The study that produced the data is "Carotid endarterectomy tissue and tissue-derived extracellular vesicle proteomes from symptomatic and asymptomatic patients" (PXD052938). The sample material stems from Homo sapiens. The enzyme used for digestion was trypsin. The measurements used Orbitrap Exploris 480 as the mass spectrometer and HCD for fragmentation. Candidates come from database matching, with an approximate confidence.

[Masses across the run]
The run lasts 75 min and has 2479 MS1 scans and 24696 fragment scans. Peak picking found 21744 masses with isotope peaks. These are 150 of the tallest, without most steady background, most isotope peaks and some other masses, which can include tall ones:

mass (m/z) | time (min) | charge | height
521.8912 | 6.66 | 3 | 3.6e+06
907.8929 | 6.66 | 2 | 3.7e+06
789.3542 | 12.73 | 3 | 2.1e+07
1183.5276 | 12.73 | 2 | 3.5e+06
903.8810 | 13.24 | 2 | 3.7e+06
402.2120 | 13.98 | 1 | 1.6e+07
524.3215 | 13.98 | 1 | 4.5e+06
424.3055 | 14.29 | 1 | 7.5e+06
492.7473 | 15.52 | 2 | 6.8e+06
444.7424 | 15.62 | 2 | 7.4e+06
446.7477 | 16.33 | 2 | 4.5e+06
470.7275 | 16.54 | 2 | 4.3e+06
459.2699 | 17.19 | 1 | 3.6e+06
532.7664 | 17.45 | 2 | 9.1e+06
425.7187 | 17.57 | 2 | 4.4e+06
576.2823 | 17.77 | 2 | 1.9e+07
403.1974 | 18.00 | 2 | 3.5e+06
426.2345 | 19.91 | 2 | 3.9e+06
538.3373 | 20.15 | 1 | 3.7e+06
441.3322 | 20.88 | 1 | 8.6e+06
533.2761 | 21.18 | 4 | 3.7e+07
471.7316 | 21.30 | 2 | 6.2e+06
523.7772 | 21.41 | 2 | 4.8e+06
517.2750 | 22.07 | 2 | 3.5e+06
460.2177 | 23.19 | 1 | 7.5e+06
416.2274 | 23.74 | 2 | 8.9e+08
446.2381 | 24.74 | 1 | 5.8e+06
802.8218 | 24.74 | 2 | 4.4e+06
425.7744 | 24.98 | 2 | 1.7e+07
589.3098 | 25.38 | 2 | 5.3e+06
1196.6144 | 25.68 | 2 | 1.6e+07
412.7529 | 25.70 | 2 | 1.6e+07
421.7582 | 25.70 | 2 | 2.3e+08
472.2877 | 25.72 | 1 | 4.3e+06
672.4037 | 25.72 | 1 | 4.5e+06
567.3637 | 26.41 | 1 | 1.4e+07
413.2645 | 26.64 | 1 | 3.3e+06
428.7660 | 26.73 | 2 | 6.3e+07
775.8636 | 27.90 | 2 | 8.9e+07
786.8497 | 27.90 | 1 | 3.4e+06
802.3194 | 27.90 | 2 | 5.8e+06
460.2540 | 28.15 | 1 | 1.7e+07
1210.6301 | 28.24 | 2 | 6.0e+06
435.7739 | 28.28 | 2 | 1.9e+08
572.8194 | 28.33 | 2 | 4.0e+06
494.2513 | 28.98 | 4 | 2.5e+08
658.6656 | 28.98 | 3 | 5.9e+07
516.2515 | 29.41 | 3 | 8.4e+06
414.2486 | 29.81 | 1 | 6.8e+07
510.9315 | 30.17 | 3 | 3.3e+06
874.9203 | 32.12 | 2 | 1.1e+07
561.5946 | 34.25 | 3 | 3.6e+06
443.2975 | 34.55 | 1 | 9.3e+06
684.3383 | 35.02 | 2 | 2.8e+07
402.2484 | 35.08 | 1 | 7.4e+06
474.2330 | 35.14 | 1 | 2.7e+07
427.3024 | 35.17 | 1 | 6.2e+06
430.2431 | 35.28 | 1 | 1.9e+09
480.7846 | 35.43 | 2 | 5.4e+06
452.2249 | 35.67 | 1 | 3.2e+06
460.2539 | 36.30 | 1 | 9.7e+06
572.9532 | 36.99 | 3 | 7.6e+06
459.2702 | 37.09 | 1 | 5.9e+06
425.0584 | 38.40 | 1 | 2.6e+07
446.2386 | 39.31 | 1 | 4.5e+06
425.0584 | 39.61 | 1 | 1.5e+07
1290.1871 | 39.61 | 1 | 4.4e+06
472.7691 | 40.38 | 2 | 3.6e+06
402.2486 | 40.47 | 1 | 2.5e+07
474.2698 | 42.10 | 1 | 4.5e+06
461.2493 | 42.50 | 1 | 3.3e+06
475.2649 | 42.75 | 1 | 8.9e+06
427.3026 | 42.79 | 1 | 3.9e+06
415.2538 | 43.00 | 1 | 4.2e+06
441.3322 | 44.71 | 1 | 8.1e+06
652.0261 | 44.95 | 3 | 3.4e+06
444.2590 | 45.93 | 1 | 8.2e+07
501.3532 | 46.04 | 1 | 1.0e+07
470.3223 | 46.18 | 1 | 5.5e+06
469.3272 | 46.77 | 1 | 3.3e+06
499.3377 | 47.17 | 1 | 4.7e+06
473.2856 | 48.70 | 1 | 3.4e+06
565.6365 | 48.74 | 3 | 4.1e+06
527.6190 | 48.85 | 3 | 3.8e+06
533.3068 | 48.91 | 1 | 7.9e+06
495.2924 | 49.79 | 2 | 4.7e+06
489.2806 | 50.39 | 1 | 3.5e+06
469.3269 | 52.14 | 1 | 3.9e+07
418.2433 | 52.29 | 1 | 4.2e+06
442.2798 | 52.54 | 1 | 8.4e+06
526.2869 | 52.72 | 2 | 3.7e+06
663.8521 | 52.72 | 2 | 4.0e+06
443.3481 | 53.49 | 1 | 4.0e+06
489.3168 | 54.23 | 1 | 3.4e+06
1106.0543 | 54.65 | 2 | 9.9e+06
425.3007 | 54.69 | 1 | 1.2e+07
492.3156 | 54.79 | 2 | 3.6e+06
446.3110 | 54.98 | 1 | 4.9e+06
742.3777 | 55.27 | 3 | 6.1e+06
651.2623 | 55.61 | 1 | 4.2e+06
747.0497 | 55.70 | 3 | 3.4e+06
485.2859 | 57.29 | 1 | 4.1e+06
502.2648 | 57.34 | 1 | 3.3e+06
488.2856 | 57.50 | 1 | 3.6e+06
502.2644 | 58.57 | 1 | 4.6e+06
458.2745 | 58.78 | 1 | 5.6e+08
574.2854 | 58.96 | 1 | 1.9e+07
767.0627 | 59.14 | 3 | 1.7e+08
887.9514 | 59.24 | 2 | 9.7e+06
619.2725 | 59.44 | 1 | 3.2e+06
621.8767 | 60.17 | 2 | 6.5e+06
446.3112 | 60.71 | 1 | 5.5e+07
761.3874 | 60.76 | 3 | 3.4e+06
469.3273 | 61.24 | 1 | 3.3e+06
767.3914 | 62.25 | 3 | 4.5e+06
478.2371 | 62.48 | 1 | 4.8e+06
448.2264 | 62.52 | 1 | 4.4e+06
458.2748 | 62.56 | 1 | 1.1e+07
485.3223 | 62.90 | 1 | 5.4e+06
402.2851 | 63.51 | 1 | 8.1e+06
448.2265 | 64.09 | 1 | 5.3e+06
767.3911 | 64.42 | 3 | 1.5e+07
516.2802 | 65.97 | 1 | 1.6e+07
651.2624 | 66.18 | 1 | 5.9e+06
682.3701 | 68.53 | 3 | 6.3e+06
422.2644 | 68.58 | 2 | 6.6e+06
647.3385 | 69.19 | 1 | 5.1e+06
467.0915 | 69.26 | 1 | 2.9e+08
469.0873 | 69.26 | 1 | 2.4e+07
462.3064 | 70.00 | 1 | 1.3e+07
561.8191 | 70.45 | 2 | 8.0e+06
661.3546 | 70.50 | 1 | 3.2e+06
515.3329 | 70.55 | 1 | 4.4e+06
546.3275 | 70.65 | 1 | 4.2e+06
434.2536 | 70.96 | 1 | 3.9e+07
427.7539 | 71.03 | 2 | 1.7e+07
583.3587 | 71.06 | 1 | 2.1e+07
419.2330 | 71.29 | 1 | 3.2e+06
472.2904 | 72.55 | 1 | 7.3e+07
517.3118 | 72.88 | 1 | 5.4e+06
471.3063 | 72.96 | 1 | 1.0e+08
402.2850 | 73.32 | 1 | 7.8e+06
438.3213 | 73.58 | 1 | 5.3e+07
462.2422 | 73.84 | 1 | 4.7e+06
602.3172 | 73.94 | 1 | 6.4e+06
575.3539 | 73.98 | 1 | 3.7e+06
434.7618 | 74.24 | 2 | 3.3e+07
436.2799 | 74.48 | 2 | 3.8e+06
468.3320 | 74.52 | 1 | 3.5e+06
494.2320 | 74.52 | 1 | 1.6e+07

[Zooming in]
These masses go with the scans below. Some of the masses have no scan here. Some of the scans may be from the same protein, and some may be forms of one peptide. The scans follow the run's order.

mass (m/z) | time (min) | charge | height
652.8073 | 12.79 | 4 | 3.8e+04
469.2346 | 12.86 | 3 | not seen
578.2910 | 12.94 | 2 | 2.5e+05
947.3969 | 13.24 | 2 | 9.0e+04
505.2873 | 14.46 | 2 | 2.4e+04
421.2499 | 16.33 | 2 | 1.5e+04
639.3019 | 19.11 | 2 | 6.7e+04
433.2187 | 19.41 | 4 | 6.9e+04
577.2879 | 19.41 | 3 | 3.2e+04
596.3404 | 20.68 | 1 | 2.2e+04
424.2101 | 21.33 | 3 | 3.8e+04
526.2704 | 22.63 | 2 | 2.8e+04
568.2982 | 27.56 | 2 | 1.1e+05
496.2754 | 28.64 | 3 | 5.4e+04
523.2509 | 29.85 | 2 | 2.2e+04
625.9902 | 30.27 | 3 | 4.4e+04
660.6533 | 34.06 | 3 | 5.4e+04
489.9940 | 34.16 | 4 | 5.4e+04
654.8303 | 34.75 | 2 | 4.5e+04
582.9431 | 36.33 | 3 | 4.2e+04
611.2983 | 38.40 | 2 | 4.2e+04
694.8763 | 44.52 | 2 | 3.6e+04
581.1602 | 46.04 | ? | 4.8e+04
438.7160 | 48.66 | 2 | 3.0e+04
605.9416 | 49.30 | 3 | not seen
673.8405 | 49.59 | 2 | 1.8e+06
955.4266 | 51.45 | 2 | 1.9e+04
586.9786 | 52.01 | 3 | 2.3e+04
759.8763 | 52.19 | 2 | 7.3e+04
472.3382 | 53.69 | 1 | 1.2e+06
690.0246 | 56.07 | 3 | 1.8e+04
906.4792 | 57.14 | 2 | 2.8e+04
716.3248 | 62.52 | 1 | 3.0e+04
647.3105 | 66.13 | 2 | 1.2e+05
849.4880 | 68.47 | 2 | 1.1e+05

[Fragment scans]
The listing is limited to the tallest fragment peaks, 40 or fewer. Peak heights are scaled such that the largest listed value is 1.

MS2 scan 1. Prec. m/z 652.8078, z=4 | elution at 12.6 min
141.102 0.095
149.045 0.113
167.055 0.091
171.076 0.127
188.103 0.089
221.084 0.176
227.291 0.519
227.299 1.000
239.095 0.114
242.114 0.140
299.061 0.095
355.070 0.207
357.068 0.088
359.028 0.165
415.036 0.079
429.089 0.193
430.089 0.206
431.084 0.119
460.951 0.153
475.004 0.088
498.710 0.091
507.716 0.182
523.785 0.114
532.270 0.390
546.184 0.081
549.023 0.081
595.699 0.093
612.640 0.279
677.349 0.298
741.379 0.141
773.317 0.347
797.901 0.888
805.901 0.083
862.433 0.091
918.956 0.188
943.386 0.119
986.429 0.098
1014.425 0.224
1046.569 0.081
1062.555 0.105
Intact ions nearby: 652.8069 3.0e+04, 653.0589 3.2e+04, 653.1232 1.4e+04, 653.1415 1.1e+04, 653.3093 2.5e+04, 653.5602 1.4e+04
Best hit: GDRGENGSP(ox)GAP(ox)GAP(ox)GHP(ox)GPPGPVGPAGK
Probability: 15%
Not ruled out: GDRGENGSP(ox)GAP(ox)GAP(ox)GHPGPP(ox)GPVGPAGK, probability 15%; other, probability 70%
The fragments leave the site open.
Annotation (top candidate): 171.076 (internal P(ox)G), 242.114 (internal P(ox)GA), 498.710 (b11-H2O++), 507.716 (b11++), 523.785 (y12++), 532.270 (y18+++), 612.640 (y21+++), 677.349 (y15++), 741.379 (y17++), 773.317 (b8+), 797.901 (y18++), 943.386 (b10+), 986.429 (a11+), 1014.425 (b11+), 1046.569 (y12+)

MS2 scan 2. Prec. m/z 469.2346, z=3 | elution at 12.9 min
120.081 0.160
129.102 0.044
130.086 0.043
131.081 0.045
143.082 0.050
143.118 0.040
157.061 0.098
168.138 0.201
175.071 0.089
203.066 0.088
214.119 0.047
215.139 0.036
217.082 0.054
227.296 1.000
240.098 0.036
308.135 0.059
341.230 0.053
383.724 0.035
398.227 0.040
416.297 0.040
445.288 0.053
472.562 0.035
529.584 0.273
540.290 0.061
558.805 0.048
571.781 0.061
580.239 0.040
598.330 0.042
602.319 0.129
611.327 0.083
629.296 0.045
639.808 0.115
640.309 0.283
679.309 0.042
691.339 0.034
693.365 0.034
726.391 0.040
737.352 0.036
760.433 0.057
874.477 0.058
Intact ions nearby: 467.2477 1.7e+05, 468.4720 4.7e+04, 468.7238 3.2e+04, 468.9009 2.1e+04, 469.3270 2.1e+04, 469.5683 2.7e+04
Best hit: SDSELNSEVAARK
Probability: 90%
Annotation: 129.102 (y1-H2O+), 130.086 (y1-NH3+), 175.071 (a2+), 203.066 (b2+), 445.288 (y4+), 558.805 (y10++), 602.319 (y11++), 760.433 (y7+), 874.477 (y8+)

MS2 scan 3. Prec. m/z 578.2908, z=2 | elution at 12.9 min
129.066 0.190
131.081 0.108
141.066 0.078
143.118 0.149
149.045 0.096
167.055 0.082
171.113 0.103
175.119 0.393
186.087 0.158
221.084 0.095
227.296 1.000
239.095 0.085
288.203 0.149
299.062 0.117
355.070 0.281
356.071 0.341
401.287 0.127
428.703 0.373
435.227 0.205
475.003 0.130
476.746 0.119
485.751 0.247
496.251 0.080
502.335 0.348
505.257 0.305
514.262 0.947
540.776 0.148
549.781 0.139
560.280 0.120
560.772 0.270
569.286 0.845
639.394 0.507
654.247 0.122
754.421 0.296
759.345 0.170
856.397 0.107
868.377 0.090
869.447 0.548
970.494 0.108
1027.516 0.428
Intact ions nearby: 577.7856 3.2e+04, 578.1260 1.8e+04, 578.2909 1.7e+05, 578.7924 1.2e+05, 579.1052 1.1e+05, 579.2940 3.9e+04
Best hit: GAGTDDHTLIR
Probability: 99%
Annotation: 129.066 (b2+), 175.119 (y1+), 186.087 (b3+), 288.203 (y2+), 401.287 (y3+), 435.227 (y7++), 476.746 (y8-H2O++), 485.751 (y8++), 502.335 (y4+), 505.257 (y9-H2O++), 514.262 (y9++), 540.776 (y10-H2O++), 549.781 (y10++), 569.286 (precursor-H2O++), 639.394 (y5+), 654.247 (b7+), 754.421 (y6+), 868.377 (b9+), 869.447 (y7+), 970.494 (y8+), 1027.516 (y9+)

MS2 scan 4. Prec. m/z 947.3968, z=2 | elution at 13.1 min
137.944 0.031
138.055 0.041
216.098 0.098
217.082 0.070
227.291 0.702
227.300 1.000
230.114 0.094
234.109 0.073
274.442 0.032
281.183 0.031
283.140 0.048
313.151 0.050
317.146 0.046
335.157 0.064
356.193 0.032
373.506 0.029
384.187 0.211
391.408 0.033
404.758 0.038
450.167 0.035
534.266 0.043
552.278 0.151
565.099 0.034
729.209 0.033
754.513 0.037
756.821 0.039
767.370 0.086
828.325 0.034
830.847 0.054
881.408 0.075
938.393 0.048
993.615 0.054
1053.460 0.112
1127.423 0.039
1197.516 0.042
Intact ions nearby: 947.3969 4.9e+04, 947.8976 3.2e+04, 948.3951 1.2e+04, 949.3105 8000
Best hit: APNTPASGANGDGSM(ox)SQTQS
Probability: 90%
Annotation: 216.098 (y2-H2O+), 217.082 (y2-NH3+), 234.109 (y2+), 283.140 (b3+), 313.151 (internal PNT), 317.146 (y3-H2O+), 335.157 (y3+), 356.193 (a4+), 384.187 (b4+), 450.167 (internal SM(ox)SQ), 534.266 (b6-H2O+), 552.278 (b6+), 767.370 (b9+), 881.408 (b10+), 938.393 (precursor-H2O++), 1053.460 (b12+), 1127.423 (y11+), 1197.516 (b14+)

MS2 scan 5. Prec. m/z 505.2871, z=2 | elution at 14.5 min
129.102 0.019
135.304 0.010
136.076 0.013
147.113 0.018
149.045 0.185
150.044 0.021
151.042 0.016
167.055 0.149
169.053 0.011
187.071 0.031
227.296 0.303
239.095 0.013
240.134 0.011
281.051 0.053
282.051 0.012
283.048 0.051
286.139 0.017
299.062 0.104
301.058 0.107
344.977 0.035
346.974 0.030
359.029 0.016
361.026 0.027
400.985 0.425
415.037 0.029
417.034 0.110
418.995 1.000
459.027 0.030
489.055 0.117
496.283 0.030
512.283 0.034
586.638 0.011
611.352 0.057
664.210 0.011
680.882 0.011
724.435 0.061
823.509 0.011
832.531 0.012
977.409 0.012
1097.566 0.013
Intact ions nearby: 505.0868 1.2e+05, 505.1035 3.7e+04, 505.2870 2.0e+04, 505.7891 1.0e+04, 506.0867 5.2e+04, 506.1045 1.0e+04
Best hit: EGVLVEHVK
Probability: 90%
Annotation: 129.102 (y1-H2O+), 147.113 (y1+), 187.071 (b2+), 286.139 (b3+), 496.283 (precursor-H2O++), 512.283 (y4+), 611.352 (y5+), 724.435 (y6+), 823.509 (y7+)

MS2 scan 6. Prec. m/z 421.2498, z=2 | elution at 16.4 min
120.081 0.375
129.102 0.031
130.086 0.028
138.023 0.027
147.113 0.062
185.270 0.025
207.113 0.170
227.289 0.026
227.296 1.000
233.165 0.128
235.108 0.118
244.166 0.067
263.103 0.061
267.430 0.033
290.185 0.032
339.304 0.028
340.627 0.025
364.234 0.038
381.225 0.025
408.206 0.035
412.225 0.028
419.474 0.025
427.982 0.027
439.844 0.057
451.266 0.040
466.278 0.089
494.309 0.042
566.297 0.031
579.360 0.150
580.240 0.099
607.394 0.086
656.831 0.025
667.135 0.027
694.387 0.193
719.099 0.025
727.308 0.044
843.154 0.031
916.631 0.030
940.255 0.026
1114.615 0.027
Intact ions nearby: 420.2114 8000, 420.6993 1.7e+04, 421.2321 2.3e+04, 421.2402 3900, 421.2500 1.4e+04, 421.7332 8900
Best hit: SFILHPK
Probability: 99%
Annotation: 120.081 (imm(F)), 129.102 (y1-H2O+), 130.086 (y1-NH3+), 147.113 (y1+), 207.113 (a2+), 235.108 (b2+), 244.166 (y2+), 364.234 (internal ILH), 381.225 (y3+), 494.309 (y4+), 607.394 (y5+)

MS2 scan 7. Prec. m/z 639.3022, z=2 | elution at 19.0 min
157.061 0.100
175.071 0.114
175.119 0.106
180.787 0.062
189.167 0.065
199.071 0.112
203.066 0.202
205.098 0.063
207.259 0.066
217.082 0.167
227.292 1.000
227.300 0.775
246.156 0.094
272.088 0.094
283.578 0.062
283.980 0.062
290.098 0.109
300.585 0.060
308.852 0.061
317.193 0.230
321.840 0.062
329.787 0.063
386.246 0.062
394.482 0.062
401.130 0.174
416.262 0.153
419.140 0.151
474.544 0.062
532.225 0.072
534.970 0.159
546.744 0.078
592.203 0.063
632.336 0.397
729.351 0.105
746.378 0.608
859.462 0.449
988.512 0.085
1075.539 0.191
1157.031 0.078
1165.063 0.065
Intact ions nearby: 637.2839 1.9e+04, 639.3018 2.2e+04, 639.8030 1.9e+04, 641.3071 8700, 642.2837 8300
Against scan 2, this peptide measures about 128.09 Da lighter. Shared peaks include that scan's b2+. Shifted by that mass: scan 2's y4+ to 317.193 (y3+ here), y7+ to 632.336 (y6+ here), y8+ to 746.378 (y7+ here).
Best hit: SDSELNSEVAAR
Probability: 99%
Annotation: 175.071 (a2+), 175.119 (y1+), 199.071 (internal SE-H2O), 203.066 (b2+), 217.082 (internal SE), 246.156 (y2+), 272.088 (b3-H2O+), 290.098 (b3+), 317.193 (y3+), 401.130 (b4-H2O+), 416.262 (y4+), 419.140 (b4+), 532.225 (b5+), 632.336 (y6+), 729.351 (y7-NH3+), 746.378 (y7+), 859.462 (y8+), 988.512 (y9+), 1075.539 (y10+)

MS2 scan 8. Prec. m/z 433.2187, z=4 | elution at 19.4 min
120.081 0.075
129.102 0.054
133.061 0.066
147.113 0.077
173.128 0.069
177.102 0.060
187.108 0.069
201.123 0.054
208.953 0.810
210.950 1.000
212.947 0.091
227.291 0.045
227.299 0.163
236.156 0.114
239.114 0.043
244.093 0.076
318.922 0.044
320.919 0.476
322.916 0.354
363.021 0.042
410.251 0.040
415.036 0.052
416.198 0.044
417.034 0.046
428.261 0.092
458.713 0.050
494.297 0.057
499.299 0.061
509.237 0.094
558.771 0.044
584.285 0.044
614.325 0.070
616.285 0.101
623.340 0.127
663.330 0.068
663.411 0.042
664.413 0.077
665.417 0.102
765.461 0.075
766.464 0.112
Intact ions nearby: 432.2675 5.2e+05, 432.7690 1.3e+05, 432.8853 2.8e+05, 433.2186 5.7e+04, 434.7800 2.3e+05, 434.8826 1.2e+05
Best hit: LRGTADVTHDLQEM(ox)K
Probability: 90%
Annotation: 129.102 (y1-H2O+), 147.113 (y1+), 410.251 (b4-H2O+), 428.261 (b4+), 458.713 (y7++), 499.299 (b5+), 509.237 (y8++), 558.771 (y9++), 584.285 (y10-CH4SO++), 614.325 (b6+), 616.285 (y10++)

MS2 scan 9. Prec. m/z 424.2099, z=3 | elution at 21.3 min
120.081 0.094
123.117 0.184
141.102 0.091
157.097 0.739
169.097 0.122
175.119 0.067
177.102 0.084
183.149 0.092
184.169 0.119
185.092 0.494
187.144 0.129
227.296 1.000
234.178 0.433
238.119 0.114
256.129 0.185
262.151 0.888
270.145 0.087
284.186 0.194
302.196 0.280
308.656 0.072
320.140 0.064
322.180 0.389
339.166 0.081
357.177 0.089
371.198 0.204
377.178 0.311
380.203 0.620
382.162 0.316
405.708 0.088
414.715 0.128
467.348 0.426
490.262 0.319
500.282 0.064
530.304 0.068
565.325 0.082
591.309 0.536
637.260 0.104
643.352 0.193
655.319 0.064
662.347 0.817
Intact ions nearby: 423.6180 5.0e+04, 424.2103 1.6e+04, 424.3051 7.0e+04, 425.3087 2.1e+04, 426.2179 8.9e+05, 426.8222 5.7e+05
Best hit: YSLDFGPLDSR at M+1
Probability: 70%
Not ruled out: other, probability 30%
Annotation: 120.081 (imm(F)), 175.119 (y1+), 262.151 (y2+), 377.178 (y3+), 490.262 (y4+)

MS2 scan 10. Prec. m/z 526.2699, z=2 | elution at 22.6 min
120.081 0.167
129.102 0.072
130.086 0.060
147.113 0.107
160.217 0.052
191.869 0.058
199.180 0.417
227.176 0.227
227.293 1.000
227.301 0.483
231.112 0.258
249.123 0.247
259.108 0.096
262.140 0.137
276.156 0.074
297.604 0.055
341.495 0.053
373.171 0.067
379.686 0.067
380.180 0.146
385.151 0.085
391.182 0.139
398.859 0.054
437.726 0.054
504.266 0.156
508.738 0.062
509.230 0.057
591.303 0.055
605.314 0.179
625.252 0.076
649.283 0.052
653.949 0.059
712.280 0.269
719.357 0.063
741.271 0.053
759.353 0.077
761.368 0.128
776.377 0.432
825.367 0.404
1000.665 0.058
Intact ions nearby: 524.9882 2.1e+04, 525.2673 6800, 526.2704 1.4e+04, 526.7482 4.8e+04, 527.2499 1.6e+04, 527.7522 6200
Best hit: LLLSSM(ox)DEK
Probability: 99%
Annotation: 129.102 (y1-H2O+), 130.086 (y1-NH3+), 147.113 (y1+), 199.180 (a2+), 227.176 (b2+), 276.156 (y2+), 373.171 (y3-H2O+), 391.182 (y3+), 625.252 (y5+), 712.280 (y6+), 761.368 (y7-CH4SO+), 825.367 (y7+)
Looks chimeric with: EFGNTLEDK (2+), giving 262.140 (y2+), 504.266 (y4+), 605.314 (y5+), 719.357 (y6+), 776.377 (y7+)

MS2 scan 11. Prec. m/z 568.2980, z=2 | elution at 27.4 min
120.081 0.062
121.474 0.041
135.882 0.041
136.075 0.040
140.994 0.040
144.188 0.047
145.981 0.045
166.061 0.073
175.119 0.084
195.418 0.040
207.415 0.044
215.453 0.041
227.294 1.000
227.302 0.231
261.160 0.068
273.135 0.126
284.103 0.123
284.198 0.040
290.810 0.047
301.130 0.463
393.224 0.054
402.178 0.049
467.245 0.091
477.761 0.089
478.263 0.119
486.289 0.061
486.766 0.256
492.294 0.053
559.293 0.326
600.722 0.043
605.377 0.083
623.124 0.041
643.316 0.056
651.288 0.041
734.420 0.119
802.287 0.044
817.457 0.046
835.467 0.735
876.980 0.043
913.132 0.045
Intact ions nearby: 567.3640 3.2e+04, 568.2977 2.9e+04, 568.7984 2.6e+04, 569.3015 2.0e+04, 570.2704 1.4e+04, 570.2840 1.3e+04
Best hit: YHTEIVFAR
Probability: 99%
Annotation: 120.081 (imm(F)), 136.075 (imm(Y)), 175.119 (y1+), 273.135 (a2+), 301.130 (b2+), 393.224 (y3+), 402.178 (b3+), 477.761 (y8-H2O++), 486.766 (y8++), 492.294 (y4+), 559.293 (precursor-H2O++), 605.377 (y5+), 734.420 (y6+), 817.457 (y7-H2O+), 835.467 (y7+)

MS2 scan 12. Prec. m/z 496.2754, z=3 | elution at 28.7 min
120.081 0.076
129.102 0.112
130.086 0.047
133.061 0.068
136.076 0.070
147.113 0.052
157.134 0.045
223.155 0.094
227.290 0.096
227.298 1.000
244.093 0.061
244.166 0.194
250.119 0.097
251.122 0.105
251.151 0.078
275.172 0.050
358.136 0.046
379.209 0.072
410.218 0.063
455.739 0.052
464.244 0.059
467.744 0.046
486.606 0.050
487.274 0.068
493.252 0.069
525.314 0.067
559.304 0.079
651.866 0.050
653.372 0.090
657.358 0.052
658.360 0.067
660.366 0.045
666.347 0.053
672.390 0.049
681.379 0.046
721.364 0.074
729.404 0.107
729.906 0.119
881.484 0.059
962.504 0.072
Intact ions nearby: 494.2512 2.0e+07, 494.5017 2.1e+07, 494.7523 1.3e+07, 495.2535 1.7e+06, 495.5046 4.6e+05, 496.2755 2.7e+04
Best hit: HIQNIDIQHLAGK
Probability: 99%
Annotation: 129.102 (y1-H2O+), 130.086 (y1-NH3+), 147.113 (y1+), 223.155 (a2+), 251.151 (b2+), 275.172 (y3+), 379.209 (b3+), 493.252 (b4+), 525.314 (y5+), 653.372 (y6+), 721.364 (b6+), 881.484 (y8+), 962.504 (b8+)

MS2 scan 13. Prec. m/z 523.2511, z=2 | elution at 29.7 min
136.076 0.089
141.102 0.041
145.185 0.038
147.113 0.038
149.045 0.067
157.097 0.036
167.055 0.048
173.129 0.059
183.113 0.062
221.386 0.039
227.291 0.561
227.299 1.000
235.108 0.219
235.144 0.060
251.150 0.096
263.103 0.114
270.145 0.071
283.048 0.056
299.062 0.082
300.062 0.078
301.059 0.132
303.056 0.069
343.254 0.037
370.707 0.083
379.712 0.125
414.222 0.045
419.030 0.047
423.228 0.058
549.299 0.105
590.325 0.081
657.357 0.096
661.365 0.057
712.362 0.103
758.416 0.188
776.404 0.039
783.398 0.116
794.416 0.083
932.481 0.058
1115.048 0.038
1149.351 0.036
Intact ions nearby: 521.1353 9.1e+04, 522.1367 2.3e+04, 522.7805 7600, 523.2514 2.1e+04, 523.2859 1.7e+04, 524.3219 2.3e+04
Best hit: DFAYSSTVR
Probability: 65%
Not ruled out: other, probability 35%
Annotation: 136.076 (imm(Y)), 235.108 (a2+), 263.103 (b2+), 549.299 (y5+), 712.362 (y6+), 783.398 (y7+)

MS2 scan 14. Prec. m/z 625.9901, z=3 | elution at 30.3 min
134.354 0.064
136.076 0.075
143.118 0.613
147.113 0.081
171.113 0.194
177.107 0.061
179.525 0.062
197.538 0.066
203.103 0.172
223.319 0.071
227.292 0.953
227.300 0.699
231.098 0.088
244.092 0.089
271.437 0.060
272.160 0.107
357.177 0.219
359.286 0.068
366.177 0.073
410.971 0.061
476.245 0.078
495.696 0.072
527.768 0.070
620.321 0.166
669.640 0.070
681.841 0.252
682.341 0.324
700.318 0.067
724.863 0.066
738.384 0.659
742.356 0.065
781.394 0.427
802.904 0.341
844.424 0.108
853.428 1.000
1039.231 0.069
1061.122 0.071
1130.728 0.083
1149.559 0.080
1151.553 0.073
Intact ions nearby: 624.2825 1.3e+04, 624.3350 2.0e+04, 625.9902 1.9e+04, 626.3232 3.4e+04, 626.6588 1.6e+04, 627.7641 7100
Best hit: AVTELGRPVAESW(kyn)NSQK
Probability: 35%
Not ruled out: other, probability 65%
Annotation: 143.118 (a2+), 147.113 (y1+), 171.113 (b2+), 203.103 (internal TE-CO), 231.098 (internal TE), 272.160 (b3+), 476.245 (y4+), 681.841 (y12++), 682.341 (y12++ 13C), 738.384 (y13++), 802.904 (y14++), 844.424 (y15-H2O++), 853.428 (y15++), 1149.559 (y10+)

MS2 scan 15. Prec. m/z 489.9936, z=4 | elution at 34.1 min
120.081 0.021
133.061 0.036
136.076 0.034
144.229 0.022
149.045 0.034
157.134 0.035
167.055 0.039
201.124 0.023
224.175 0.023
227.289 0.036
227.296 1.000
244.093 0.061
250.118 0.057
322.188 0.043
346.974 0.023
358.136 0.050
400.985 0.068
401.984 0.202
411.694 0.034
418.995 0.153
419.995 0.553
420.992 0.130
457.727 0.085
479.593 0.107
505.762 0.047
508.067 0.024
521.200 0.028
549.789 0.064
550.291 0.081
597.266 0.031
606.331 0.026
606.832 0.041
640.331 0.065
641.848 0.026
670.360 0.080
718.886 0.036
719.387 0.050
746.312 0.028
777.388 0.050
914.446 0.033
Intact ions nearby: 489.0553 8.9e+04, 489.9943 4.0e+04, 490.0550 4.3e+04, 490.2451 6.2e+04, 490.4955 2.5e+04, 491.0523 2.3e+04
Best hit: DQNYPGAIAIHHPN(-nh3)VAEK
Probability: 70%
Not ruled out: other, probability 30%
Annotation: 136.076 (imm(Y)), 244.093 (b2+), 322.188 (internal AIH), 358.136 (b3+), 457.727 (y8++), 479.593 (y14+++), 521.200 (b4+), 549.789 (y10++), 550.291 (y10++ 13C), 606.331 (y11++), 640.331 (y6+), 641.848 (y12++), 670.360 (y13++), 718.886 (y14++), 719.387 (y14++ 13C), 746.312 (b7+), 777.388 (y7+), 914.446 (y8+)

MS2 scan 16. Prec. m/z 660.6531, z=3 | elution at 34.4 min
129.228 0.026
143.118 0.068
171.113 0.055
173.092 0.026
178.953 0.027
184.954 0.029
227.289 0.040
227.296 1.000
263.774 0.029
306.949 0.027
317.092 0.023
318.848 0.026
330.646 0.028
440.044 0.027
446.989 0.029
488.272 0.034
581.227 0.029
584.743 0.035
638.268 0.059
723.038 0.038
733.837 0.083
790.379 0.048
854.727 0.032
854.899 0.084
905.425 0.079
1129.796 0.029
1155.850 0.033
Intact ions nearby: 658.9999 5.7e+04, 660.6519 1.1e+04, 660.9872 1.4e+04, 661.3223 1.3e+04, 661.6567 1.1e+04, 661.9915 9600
Best hit: AVTELGRPDAEYW(ox)NSQK
Probability: 20%
Not ruled out: AVTELGRP(ox)DAEYWNSQK, probability 15%; other, probability 65%
The fragments leave the site open.
Annotation (top candidate): 143.118 (a2+), 171.113 (b2+), 173.092 (y3-NH3++), 733.837 (y12++), 790.379 (y13++), 854.899 (y14++), 905.425 (y15++)

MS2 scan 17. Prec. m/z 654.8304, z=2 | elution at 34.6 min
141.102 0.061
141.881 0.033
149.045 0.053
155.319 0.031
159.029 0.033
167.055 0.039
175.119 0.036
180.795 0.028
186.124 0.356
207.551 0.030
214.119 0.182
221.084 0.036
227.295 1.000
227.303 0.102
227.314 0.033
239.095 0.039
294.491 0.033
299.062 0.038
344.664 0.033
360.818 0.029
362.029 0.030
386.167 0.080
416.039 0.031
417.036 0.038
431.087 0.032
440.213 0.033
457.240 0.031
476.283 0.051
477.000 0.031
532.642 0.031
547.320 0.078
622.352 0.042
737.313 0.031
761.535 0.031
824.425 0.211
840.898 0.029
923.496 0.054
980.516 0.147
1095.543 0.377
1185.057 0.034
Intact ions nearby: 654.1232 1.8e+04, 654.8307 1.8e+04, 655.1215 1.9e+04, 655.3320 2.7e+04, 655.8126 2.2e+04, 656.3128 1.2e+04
Best hit: NVDGVNYASITR
Probability: 99%
Annotation: 175.119 (y1+), 186.124 (a2+), 214.119 (b2+), 386.167 (b4+), 476.283 (y4+), 547.320 (y5+), 824.425 (y7+), 923.496 (y8+), 980.516 (y9+), 1095.543 (y10+)

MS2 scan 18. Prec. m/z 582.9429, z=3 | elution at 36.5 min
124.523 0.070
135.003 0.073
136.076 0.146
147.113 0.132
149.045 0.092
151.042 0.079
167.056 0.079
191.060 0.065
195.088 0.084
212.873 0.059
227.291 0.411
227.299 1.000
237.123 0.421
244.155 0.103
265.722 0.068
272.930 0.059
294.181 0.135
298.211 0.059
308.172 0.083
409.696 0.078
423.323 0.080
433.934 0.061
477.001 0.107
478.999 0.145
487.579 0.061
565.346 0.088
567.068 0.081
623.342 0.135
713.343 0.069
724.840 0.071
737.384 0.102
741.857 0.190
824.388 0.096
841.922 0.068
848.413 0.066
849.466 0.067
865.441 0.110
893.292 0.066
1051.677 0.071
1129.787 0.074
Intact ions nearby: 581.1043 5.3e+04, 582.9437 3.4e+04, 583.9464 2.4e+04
Best hit: TYGHLYM(ox)QNSELFK
Probability: 99%
Annotation: 136.076 (imm(Y)), 147.113 (y1+), 237.123 (a2+), 294.181 (y2+), 308.172 (internal GHL), 623.342 (y5+), 713.343 (y11++), 737.384 (y6+), 741.857 (y12++), 848.413 (y7-NH3+), 865.441 (y7+)

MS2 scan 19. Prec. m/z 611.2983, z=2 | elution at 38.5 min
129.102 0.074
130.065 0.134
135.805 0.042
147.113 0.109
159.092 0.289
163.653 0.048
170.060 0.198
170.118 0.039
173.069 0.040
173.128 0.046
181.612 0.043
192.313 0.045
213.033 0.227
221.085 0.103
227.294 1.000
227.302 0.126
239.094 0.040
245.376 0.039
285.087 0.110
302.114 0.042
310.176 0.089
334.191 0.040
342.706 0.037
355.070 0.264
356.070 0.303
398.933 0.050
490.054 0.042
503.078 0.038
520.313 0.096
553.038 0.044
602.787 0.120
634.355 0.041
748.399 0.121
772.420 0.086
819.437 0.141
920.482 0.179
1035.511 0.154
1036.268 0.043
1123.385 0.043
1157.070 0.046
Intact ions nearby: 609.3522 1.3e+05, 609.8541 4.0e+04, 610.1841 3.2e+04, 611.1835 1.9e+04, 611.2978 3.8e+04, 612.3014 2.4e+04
Best hit: WDTANNPLYK
Probability: 99%
Annotation: 129.102 (y1-H2O+), 147.113 (y1+), 159.092 (imm(W)), 302.114 (b2+), 310.176 (y2+), 520.313 (y4+), 602.787 (precursor-NH3++), 634.355 (y5+), 748.399 (y6+), 819.437 (y7+), 920.482 (y8+), 1035.511 (y9+)

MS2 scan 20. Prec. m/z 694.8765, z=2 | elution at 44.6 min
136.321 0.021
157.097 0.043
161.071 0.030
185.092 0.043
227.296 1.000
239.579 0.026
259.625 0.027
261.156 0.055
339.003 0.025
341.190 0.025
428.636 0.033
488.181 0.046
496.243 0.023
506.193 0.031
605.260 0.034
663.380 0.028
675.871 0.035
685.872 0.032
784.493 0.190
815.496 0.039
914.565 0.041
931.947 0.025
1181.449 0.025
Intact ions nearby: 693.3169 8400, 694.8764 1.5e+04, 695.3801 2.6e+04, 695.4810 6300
Best hit: SPSSM(ox)VPSILINK
Probability: 90%
Annotation: 157.097 (a2+), 185.092 (b2+), 261.156 (y2+), 488.181 (b5-H2O+), 506.193 (b5+), 605.260 (b6+), 685.872 (precursor-H2O++), 784.493 (y7+)

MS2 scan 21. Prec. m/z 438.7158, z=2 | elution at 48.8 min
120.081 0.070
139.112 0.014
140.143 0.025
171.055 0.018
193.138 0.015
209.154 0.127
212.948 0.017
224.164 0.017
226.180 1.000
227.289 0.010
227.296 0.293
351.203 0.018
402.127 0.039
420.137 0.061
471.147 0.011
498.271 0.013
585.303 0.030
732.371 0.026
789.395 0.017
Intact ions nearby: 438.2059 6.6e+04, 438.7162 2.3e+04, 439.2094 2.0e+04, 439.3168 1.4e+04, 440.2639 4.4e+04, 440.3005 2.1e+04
Best hit: SGFSFGFK
Probability: 90%
Annotation: 120.081 (imm(F)), 351.203 (y3+), 498.271 (y4+), 585.303 (y5+), 732.371 (y6+), 789.395 (y7+)

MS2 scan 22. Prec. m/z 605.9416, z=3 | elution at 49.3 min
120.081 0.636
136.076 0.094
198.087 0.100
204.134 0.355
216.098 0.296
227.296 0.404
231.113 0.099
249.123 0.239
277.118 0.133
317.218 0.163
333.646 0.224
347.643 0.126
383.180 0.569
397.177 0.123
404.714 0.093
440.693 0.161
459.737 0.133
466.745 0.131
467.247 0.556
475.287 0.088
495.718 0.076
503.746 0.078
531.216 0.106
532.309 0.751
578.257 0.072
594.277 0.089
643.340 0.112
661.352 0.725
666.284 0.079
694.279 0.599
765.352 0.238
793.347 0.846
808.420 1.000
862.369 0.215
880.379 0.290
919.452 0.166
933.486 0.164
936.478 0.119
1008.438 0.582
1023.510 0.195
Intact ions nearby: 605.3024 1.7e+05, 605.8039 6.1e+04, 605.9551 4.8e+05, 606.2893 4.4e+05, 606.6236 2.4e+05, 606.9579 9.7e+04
Best hit: KGYMFDYEYDWIGK at M+1
Probability: 30%
Not ruled out: other, probability 70%
Annotation: 120.081 (imm(F)), 136.076 (imm(Y)), 204.134 (y2+), 317.218 (y3+)

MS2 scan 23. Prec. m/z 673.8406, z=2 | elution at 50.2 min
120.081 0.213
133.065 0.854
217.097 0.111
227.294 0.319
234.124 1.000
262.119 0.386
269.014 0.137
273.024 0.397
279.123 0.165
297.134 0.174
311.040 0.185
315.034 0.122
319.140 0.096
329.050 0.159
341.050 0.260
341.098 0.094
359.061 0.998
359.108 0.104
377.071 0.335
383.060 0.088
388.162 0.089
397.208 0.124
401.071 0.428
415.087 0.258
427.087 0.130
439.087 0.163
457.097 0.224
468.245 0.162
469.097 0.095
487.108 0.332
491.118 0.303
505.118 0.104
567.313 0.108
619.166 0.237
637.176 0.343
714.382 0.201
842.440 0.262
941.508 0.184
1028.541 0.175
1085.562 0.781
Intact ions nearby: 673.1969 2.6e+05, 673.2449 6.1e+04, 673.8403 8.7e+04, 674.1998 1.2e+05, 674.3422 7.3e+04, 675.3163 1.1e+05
Best hit: NFGSVQFVASYK
Probability: 99%
Annotation: 120.081 (imm(F)), 234.124 (a2+), 262.119 (b2+), 319.140 (b3+), 388.162 (b4-H2O+), 397.208 (y3+), 468.245 (y4+), 567.313 (y5+), 714.382 (y6+), 842.440 (y7+), 941.508 (y8+), 1028.541 (y9+), 1085.562 (y10+)

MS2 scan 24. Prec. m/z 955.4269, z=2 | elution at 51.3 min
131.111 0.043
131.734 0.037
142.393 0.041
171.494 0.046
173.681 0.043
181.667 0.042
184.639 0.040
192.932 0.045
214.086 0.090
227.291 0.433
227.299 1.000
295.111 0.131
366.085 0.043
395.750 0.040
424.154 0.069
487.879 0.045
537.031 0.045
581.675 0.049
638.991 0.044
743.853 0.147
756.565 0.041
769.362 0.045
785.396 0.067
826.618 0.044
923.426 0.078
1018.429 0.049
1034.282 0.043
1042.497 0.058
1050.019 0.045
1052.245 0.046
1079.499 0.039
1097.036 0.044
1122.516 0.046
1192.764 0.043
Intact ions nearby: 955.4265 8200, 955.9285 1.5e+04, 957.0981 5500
Best hit: FM(ox)EPVTM(ox)QESGTFAFR
Probability: 90%
Annotation: 295.111 (b2+), 424.154 (b3+), 743.853 (y13++), 785.396 (y7+), 923.426 (precursor-CH4SO++), 1042.497 (y9+)

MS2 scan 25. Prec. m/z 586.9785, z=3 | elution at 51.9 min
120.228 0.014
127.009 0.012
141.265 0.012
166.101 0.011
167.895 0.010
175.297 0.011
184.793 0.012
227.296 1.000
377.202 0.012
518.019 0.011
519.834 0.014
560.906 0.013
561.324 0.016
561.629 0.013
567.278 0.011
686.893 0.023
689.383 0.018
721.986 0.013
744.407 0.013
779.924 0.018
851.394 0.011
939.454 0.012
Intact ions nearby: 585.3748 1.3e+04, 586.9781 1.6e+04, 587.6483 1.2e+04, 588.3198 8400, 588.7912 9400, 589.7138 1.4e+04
Best hit: EAADTERLALQALTEK
Probability: 90%
Annotation: 377.202 (y3+), 561.324 (y5+), 686.893 (y12++), 689.383 (y6+), 744.407 (y13++), 779.924 (y14++), 939.454 (b9-H2O+)

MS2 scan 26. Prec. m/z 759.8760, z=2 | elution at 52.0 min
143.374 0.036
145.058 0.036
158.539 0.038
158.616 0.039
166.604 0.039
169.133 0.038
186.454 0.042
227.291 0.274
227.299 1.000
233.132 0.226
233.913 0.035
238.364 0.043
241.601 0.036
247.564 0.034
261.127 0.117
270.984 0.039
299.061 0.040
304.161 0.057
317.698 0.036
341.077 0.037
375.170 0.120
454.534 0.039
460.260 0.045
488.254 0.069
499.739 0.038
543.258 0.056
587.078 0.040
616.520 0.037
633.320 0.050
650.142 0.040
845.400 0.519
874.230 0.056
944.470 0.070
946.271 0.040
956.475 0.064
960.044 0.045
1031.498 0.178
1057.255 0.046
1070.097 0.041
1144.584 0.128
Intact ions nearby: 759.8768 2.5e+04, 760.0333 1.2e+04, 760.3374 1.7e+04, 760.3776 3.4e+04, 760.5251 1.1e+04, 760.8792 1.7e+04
Best hit: M(ox)INLSVPDTIDER
Probability: 99%
Annotation: 233.132 (a2+), 261.127 (b2+), 304.161 (y2+), 375.170 (b3+), 460.260 (a4+), 488.254 (b4+), 633.320 (y5+), 845.400 (y7+), 944.470 (y8+), 1031.498 (y9+), 1144.584 (y10+)

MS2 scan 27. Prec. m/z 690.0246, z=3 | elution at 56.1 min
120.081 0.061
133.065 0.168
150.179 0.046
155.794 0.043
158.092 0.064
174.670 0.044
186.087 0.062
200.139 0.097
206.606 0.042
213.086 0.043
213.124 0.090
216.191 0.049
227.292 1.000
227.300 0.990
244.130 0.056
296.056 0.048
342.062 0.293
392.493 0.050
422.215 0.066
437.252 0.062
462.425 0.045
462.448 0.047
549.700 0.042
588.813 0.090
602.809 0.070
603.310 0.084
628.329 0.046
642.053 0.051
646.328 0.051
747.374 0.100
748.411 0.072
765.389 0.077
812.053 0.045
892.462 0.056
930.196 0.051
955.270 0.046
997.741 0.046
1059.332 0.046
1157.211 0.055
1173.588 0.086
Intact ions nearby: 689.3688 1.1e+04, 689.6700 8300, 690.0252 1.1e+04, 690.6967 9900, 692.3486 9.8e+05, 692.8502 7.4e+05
Best hit: NAVHVNLFET(-h2o)PVEAQYVR
Probability: 25%
Not ruled out: NAVHVNLFE(-h2o)TPVEAQYVR, probability 15%; other, probability 60%
The fragments leave the site open.
Annotation (top candidate): 120.081 (imm(F)), 158.092 (a2+), 186.087 (b2+), 422.215 (b4+), 437.252 (y3+), 602.809 (b11++), 603.310 (b11++ 13C), 628.329 (y16+++), 747.374 (y6-H2O+), 748.411 (b7+), 765.389 (y6+), 892.462 (y15++), 1173.588 (y10+)

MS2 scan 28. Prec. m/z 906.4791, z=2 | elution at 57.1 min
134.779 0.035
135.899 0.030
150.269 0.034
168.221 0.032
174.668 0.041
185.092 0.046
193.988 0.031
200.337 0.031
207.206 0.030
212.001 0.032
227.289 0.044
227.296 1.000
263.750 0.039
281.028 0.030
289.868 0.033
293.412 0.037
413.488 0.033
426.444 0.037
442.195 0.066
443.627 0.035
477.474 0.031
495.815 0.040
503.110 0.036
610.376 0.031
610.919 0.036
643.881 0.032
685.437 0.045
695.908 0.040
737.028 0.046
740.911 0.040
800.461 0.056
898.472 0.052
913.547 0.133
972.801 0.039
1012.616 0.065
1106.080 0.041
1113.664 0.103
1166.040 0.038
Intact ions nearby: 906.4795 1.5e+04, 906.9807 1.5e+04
Best hit: SPEQQETVLDGNLIIR
Probability: 90%
Annotation: 185.092 (b2+), 442.195 (b4+), 685.437 (y6+), 740.911 (y13-H2O++), 800.461 (y7+), 913.547 (y8+), 1012.616 (y9+), 1113.664 (y10+)

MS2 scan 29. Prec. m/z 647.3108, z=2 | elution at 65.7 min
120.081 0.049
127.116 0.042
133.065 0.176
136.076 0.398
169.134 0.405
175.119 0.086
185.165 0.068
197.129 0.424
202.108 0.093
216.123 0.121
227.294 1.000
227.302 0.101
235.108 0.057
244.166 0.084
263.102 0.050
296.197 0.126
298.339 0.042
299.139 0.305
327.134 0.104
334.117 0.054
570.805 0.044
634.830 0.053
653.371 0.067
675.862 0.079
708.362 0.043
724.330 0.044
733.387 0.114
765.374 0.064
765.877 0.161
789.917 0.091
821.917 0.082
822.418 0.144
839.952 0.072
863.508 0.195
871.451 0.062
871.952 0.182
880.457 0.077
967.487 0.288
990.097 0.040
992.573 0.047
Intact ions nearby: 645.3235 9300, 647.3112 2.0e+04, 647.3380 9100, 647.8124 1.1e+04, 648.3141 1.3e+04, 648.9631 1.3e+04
Best hit: YYSFFDLNPK
Probability: 90%
Annotation: 120.081 (imm(F)), 136.076 (imm(Y)), 244.166 (y2+), 299.139 (a2+), 327.134 (b2+), 733.387 (y6+), 880.457 (y7+), 967.487 (y8+)

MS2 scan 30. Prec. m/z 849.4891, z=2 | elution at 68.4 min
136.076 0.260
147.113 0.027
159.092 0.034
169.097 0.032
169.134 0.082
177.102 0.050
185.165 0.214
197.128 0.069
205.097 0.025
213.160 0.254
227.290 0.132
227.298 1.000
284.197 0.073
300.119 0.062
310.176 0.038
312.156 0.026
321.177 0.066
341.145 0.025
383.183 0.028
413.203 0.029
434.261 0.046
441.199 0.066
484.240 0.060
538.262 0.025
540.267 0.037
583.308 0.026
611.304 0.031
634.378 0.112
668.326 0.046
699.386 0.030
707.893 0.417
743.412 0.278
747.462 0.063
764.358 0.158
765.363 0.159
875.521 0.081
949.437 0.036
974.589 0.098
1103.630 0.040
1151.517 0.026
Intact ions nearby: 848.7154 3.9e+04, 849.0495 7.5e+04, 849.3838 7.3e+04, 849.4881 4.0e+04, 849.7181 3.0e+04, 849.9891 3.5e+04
Best hit: VIAPVDEVQISILSSK
Probability: 99%
Annotation: 147.113 (y1+), 169.097 (internal AP), 169.134 (internal PV-CO), 185.165 (a2+), 197.128 (internal PV), 213.160 (b2+), 284.197 (b3+), 312.156 (internal PVD), 321.177 (y3+), 434.261 (y4+), 441.199 (internal PVDE), 540.267 (internal PVDEV), 634.378 (y6+), 668.326 (internal PVDEVQ), 699.386 (y13-NH3++), 707.893 (y13++), 743.412 (y14++), 747.462 (y7+), 875.521 (y8+), 974.589 (y9+), 1103.630 (y10+)

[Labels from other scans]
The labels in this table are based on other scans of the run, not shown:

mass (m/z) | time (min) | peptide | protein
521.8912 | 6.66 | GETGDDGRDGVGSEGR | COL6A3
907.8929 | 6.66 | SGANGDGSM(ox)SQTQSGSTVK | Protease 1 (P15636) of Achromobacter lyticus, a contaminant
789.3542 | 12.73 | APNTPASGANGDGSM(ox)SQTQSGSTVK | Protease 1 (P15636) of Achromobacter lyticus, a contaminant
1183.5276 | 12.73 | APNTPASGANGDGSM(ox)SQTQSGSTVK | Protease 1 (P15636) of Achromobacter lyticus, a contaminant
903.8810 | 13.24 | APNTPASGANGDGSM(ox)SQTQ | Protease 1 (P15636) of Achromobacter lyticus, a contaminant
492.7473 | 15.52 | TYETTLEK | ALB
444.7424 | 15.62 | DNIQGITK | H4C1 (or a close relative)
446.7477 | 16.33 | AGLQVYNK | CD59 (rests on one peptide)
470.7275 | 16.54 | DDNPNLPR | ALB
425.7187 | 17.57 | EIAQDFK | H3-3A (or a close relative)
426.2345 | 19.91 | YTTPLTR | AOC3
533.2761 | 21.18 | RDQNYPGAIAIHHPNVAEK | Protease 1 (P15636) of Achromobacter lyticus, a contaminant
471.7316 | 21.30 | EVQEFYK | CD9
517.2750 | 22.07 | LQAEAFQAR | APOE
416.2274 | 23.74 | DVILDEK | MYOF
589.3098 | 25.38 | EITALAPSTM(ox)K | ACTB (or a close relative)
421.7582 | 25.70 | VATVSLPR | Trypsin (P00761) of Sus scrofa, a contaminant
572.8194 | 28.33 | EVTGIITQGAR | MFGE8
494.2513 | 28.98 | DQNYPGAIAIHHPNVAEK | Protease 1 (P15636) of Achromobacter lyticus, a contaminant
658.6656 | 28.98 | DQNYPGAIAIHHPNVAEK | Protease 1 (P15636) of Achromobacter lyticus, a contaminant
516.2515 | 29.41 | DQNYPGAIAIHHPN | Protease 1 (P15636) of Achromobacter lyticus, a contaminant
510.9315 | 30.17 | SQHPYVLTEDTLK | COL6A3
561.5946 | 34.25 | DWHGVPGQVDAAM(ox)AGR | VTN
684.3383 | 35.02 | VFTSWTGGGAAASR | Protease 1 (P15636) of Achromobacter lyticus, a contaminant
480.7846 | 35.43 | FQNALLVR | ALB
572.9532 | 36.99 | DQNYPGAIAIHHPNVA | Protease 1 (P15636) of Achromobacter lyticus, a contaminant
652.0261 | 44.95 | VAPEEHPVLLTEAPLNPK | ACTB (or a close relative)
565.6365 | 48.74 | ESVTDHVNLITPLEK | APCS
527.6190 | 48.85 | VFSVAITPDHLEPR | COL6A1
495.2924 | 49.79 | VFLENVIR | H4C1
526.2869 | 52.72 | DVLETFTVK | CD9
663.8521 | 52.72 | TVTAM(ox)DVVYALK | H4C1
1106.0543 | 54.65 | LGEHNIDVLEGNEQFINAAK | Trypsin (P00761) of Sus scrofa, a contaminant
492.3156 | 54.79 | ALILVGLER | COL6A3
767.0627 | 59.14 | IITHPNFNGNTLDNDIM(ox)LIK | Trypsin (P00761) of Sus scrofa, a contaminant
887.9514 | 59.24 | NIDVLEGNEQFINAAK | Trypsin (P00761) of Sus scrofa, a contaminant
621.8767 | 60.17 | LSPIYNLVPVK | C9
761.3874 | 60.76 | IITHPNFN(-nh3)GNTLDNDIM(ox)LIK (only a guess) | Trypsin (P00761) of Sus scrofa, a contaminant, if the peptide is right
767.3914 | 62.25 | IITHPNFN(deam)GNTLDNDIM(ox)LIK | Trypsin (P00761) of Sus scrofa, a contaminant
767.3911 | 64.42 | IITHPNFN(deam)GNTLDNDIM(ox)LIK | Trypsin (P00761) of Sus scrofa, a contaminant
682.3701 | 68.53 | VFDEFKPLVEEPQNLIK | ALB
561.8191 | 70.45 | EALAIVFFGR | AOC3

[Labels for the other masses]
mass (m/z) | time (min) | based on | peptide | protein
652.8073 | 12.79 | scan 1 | GDRGENGSP(ox)GAP(ox)GAP(ox)GHP(ox)GPPGPVGPAGK (only a guess) | COL3A1, if the peptide is right
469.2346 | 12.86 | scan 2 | SDSELNSEVAARK | CYBRD1
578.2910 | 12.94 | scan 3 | GAGTDDHTLIR | ANXA5
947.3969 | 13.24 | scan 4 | APNTPASGANGDGSM(ox)SQTQS | Protease 1 (P15636) of Achromobacter lyticus, a contaminant
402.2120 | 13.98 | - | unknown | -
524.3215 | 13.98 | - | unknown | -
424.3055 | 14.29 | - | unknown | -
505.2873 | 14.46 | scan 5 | EGVLVEHVK | ENPP4
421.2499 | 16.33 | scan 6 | SFILHPK | ITGA3
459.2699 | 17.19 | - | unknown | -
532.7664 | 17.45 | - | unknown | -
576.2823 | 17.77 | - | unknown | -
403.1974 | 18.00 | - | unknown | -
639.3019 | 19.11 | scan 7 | SDSELNSEVAAR | CYBRD1
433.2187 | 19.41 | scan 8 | LRGTADVTHDLQEM(ox)K | SLC2A1
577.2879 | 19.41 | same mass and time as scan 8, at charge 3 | LRGTADVTHDLQEM(ox)K | SLC2A1
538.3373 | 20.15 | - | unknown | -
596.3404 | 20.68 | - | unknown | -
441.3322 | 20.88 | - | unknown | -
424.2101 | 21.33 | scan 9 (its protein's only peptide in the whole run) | YSLDFGPLDSR at M+1 (uncertain) | ADGRL3, if the peptide is right (rests on one peptide)
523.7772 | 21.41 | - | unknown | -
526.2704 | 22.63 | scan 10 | LLLSSM(ox)DEK | ITGA9
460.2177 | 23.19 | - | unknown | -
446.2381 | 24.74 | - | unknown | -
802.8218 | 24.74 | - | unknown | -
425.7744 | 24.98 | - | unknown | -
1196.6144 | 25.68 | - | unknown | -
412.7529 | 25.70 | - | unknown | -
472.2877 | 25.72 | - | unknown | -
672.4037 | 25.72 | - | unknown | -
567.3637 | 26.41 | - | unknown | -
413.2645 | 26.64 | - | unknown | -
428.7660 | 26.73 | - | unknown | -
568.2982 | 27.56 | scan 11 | YHTEIVFAR | ATP1A1
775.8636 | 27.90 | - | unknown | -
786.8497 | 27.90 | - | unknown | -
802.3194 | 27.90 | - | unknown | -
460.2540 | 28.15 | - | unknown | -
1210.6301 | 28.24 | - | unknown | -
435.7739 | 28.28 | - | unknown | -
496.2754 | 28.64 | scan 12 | HIQNIDIQHLAGK | APOB
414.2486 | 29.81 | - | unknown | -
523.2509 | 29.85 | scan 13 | DFAYSSTVR (uncertain) | C8B, if the peptide is right
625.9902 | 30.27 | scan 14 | AVTELGRPVAESW(kyn)NSQK (only a guess) | HLA-DRB3, if the peptide is right
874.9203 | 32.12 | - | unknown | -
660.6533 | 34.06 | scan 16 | AVTELGRPDAEYW(ox)NSQK (only a guess) | HLA-DRB1 (or a close relative), if the peptide is right
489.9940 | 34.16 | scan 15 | DQNYPGAIAIHHPN(-nh3)VAEK (uncertain) | Protease 1 (P15636) of Achromobacter lyticus, a contaminant, if the peptide is right
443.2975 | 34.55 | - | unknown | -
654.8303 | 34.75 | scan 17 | NVDGVNYASITR | CTSZ
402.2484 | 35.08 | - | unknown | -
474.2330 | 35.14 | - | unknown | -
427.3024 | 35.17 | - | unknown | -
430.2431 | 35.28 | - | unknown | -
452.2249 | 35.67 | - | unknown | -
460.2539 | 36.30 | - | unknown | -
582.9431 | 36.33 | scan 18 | TYGHLYM(ox)QNSELFK | GPC4
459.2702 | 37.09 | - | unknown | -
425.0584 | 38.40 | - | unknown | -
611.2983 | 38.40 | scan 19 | WDTANNPLYK | ITGB3
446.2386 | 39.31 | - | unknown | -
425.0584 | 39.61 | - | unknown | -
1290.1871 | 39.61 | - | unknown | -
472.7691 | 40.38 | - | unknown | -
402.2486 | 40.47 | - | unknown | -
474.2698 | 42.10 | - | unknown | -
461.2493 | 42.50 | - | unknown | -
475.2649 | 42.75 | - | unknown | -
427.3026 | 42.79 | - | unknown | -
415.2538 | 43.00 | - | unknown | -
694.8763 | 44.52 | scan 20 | SPSSM(ox)VPSILINK | GGT5
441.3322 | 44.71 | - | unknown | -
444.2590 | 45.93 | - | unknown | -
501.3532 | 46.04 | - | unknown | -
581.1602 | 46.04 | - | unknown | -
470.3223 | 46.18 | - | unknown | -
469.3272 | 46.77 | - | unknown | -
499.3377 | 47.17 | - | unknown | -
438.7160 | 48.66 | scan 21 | SGFSFGFK | C8B
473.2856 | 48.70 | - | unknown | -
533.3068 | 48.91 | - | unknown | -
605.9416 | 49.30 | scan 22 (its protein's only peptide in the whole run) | KGYMFDYEYDWIGK at M+1 (only a guess) | CSNK1G3, if the peptide is right (rests on one peptide)
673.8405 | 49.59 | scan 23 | NFGSVQFVASYK | MFGE8
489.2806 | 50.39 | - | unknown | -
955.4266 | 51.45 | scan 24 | FM(ox)EPVTM(ox)QESGTFAFR | PLXNB2
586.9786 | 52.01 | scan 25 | EAADTERLALQALTEK | CKAP4
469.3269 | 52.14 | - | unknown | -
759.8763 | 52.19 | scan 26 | M(ox)INLSVPDTIDER | PLS3 (or a close relative)
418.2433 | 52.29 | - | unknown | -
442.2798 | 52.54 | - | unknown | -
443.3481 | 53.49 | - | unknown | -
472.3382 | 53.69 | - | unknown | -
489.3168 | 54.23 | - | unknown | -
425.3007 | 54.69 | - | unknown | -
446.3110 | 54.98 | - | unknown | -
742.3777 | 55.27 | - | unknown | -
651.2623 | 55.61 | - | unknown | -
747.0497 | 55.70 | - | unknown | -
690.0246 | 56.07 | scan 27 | NAVHVNLFET(-h2o)PVEAQYVR (only a guess) | MFGE8, if the peptide is right
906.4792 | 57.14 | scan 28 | SPEQQETVLDGNLIIR | ITIH4
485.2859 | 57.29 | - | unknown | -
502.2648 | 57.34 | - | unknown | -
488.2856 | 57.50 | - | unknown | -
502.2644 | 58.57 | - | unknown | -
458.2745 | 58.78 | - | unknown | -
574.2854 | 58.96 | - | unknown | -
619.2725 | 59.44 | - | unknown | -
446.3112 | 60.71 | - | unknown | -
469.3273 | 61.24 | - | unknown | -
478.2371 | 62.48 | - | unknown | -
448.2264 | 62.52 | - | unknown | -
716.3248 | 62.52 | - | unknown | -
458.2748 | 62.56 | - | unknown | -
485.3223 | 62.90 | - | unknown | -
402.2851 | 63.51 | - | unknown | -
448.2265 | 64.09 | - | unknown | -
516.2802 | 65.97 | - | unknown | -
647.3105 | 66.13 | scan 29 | YYSFFDLNPK | FERMT2 (or a close relative)
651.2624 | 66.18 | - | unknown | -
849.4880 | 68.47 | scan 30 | VIAPVDEVQISILSSK | PECAM1
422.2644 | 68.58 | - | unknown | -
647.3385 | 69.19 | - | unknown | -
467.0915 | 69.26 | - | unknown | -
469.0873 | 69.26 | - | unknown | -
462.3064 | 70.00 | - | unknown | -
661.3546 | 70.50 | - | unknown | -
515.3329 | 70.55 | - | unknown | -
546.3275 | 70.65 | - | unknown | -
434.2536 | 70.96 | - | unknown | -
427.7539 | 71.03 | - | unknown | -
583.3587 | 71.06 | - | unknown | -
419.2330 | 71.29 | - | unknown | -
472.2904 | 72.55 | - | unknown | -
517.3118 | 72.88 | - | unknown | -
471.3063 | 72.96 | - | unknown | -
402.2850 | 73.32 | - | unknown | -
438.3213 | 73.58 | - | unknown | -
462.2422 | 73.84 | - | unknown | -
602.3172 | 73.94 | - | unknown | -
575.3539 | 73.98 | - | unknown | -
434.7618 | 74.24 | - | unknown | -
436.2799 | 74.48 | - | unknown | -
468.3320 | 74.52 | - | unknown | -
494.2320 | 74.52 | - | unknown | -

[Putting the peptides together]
- Scans 2 and 7: 2 peptides of Plasma membrane ascorbate-dependent reductase CYBRD1 (CYBRD1, Q53TN4). These scans cover residues 260-272 of its 286 residues.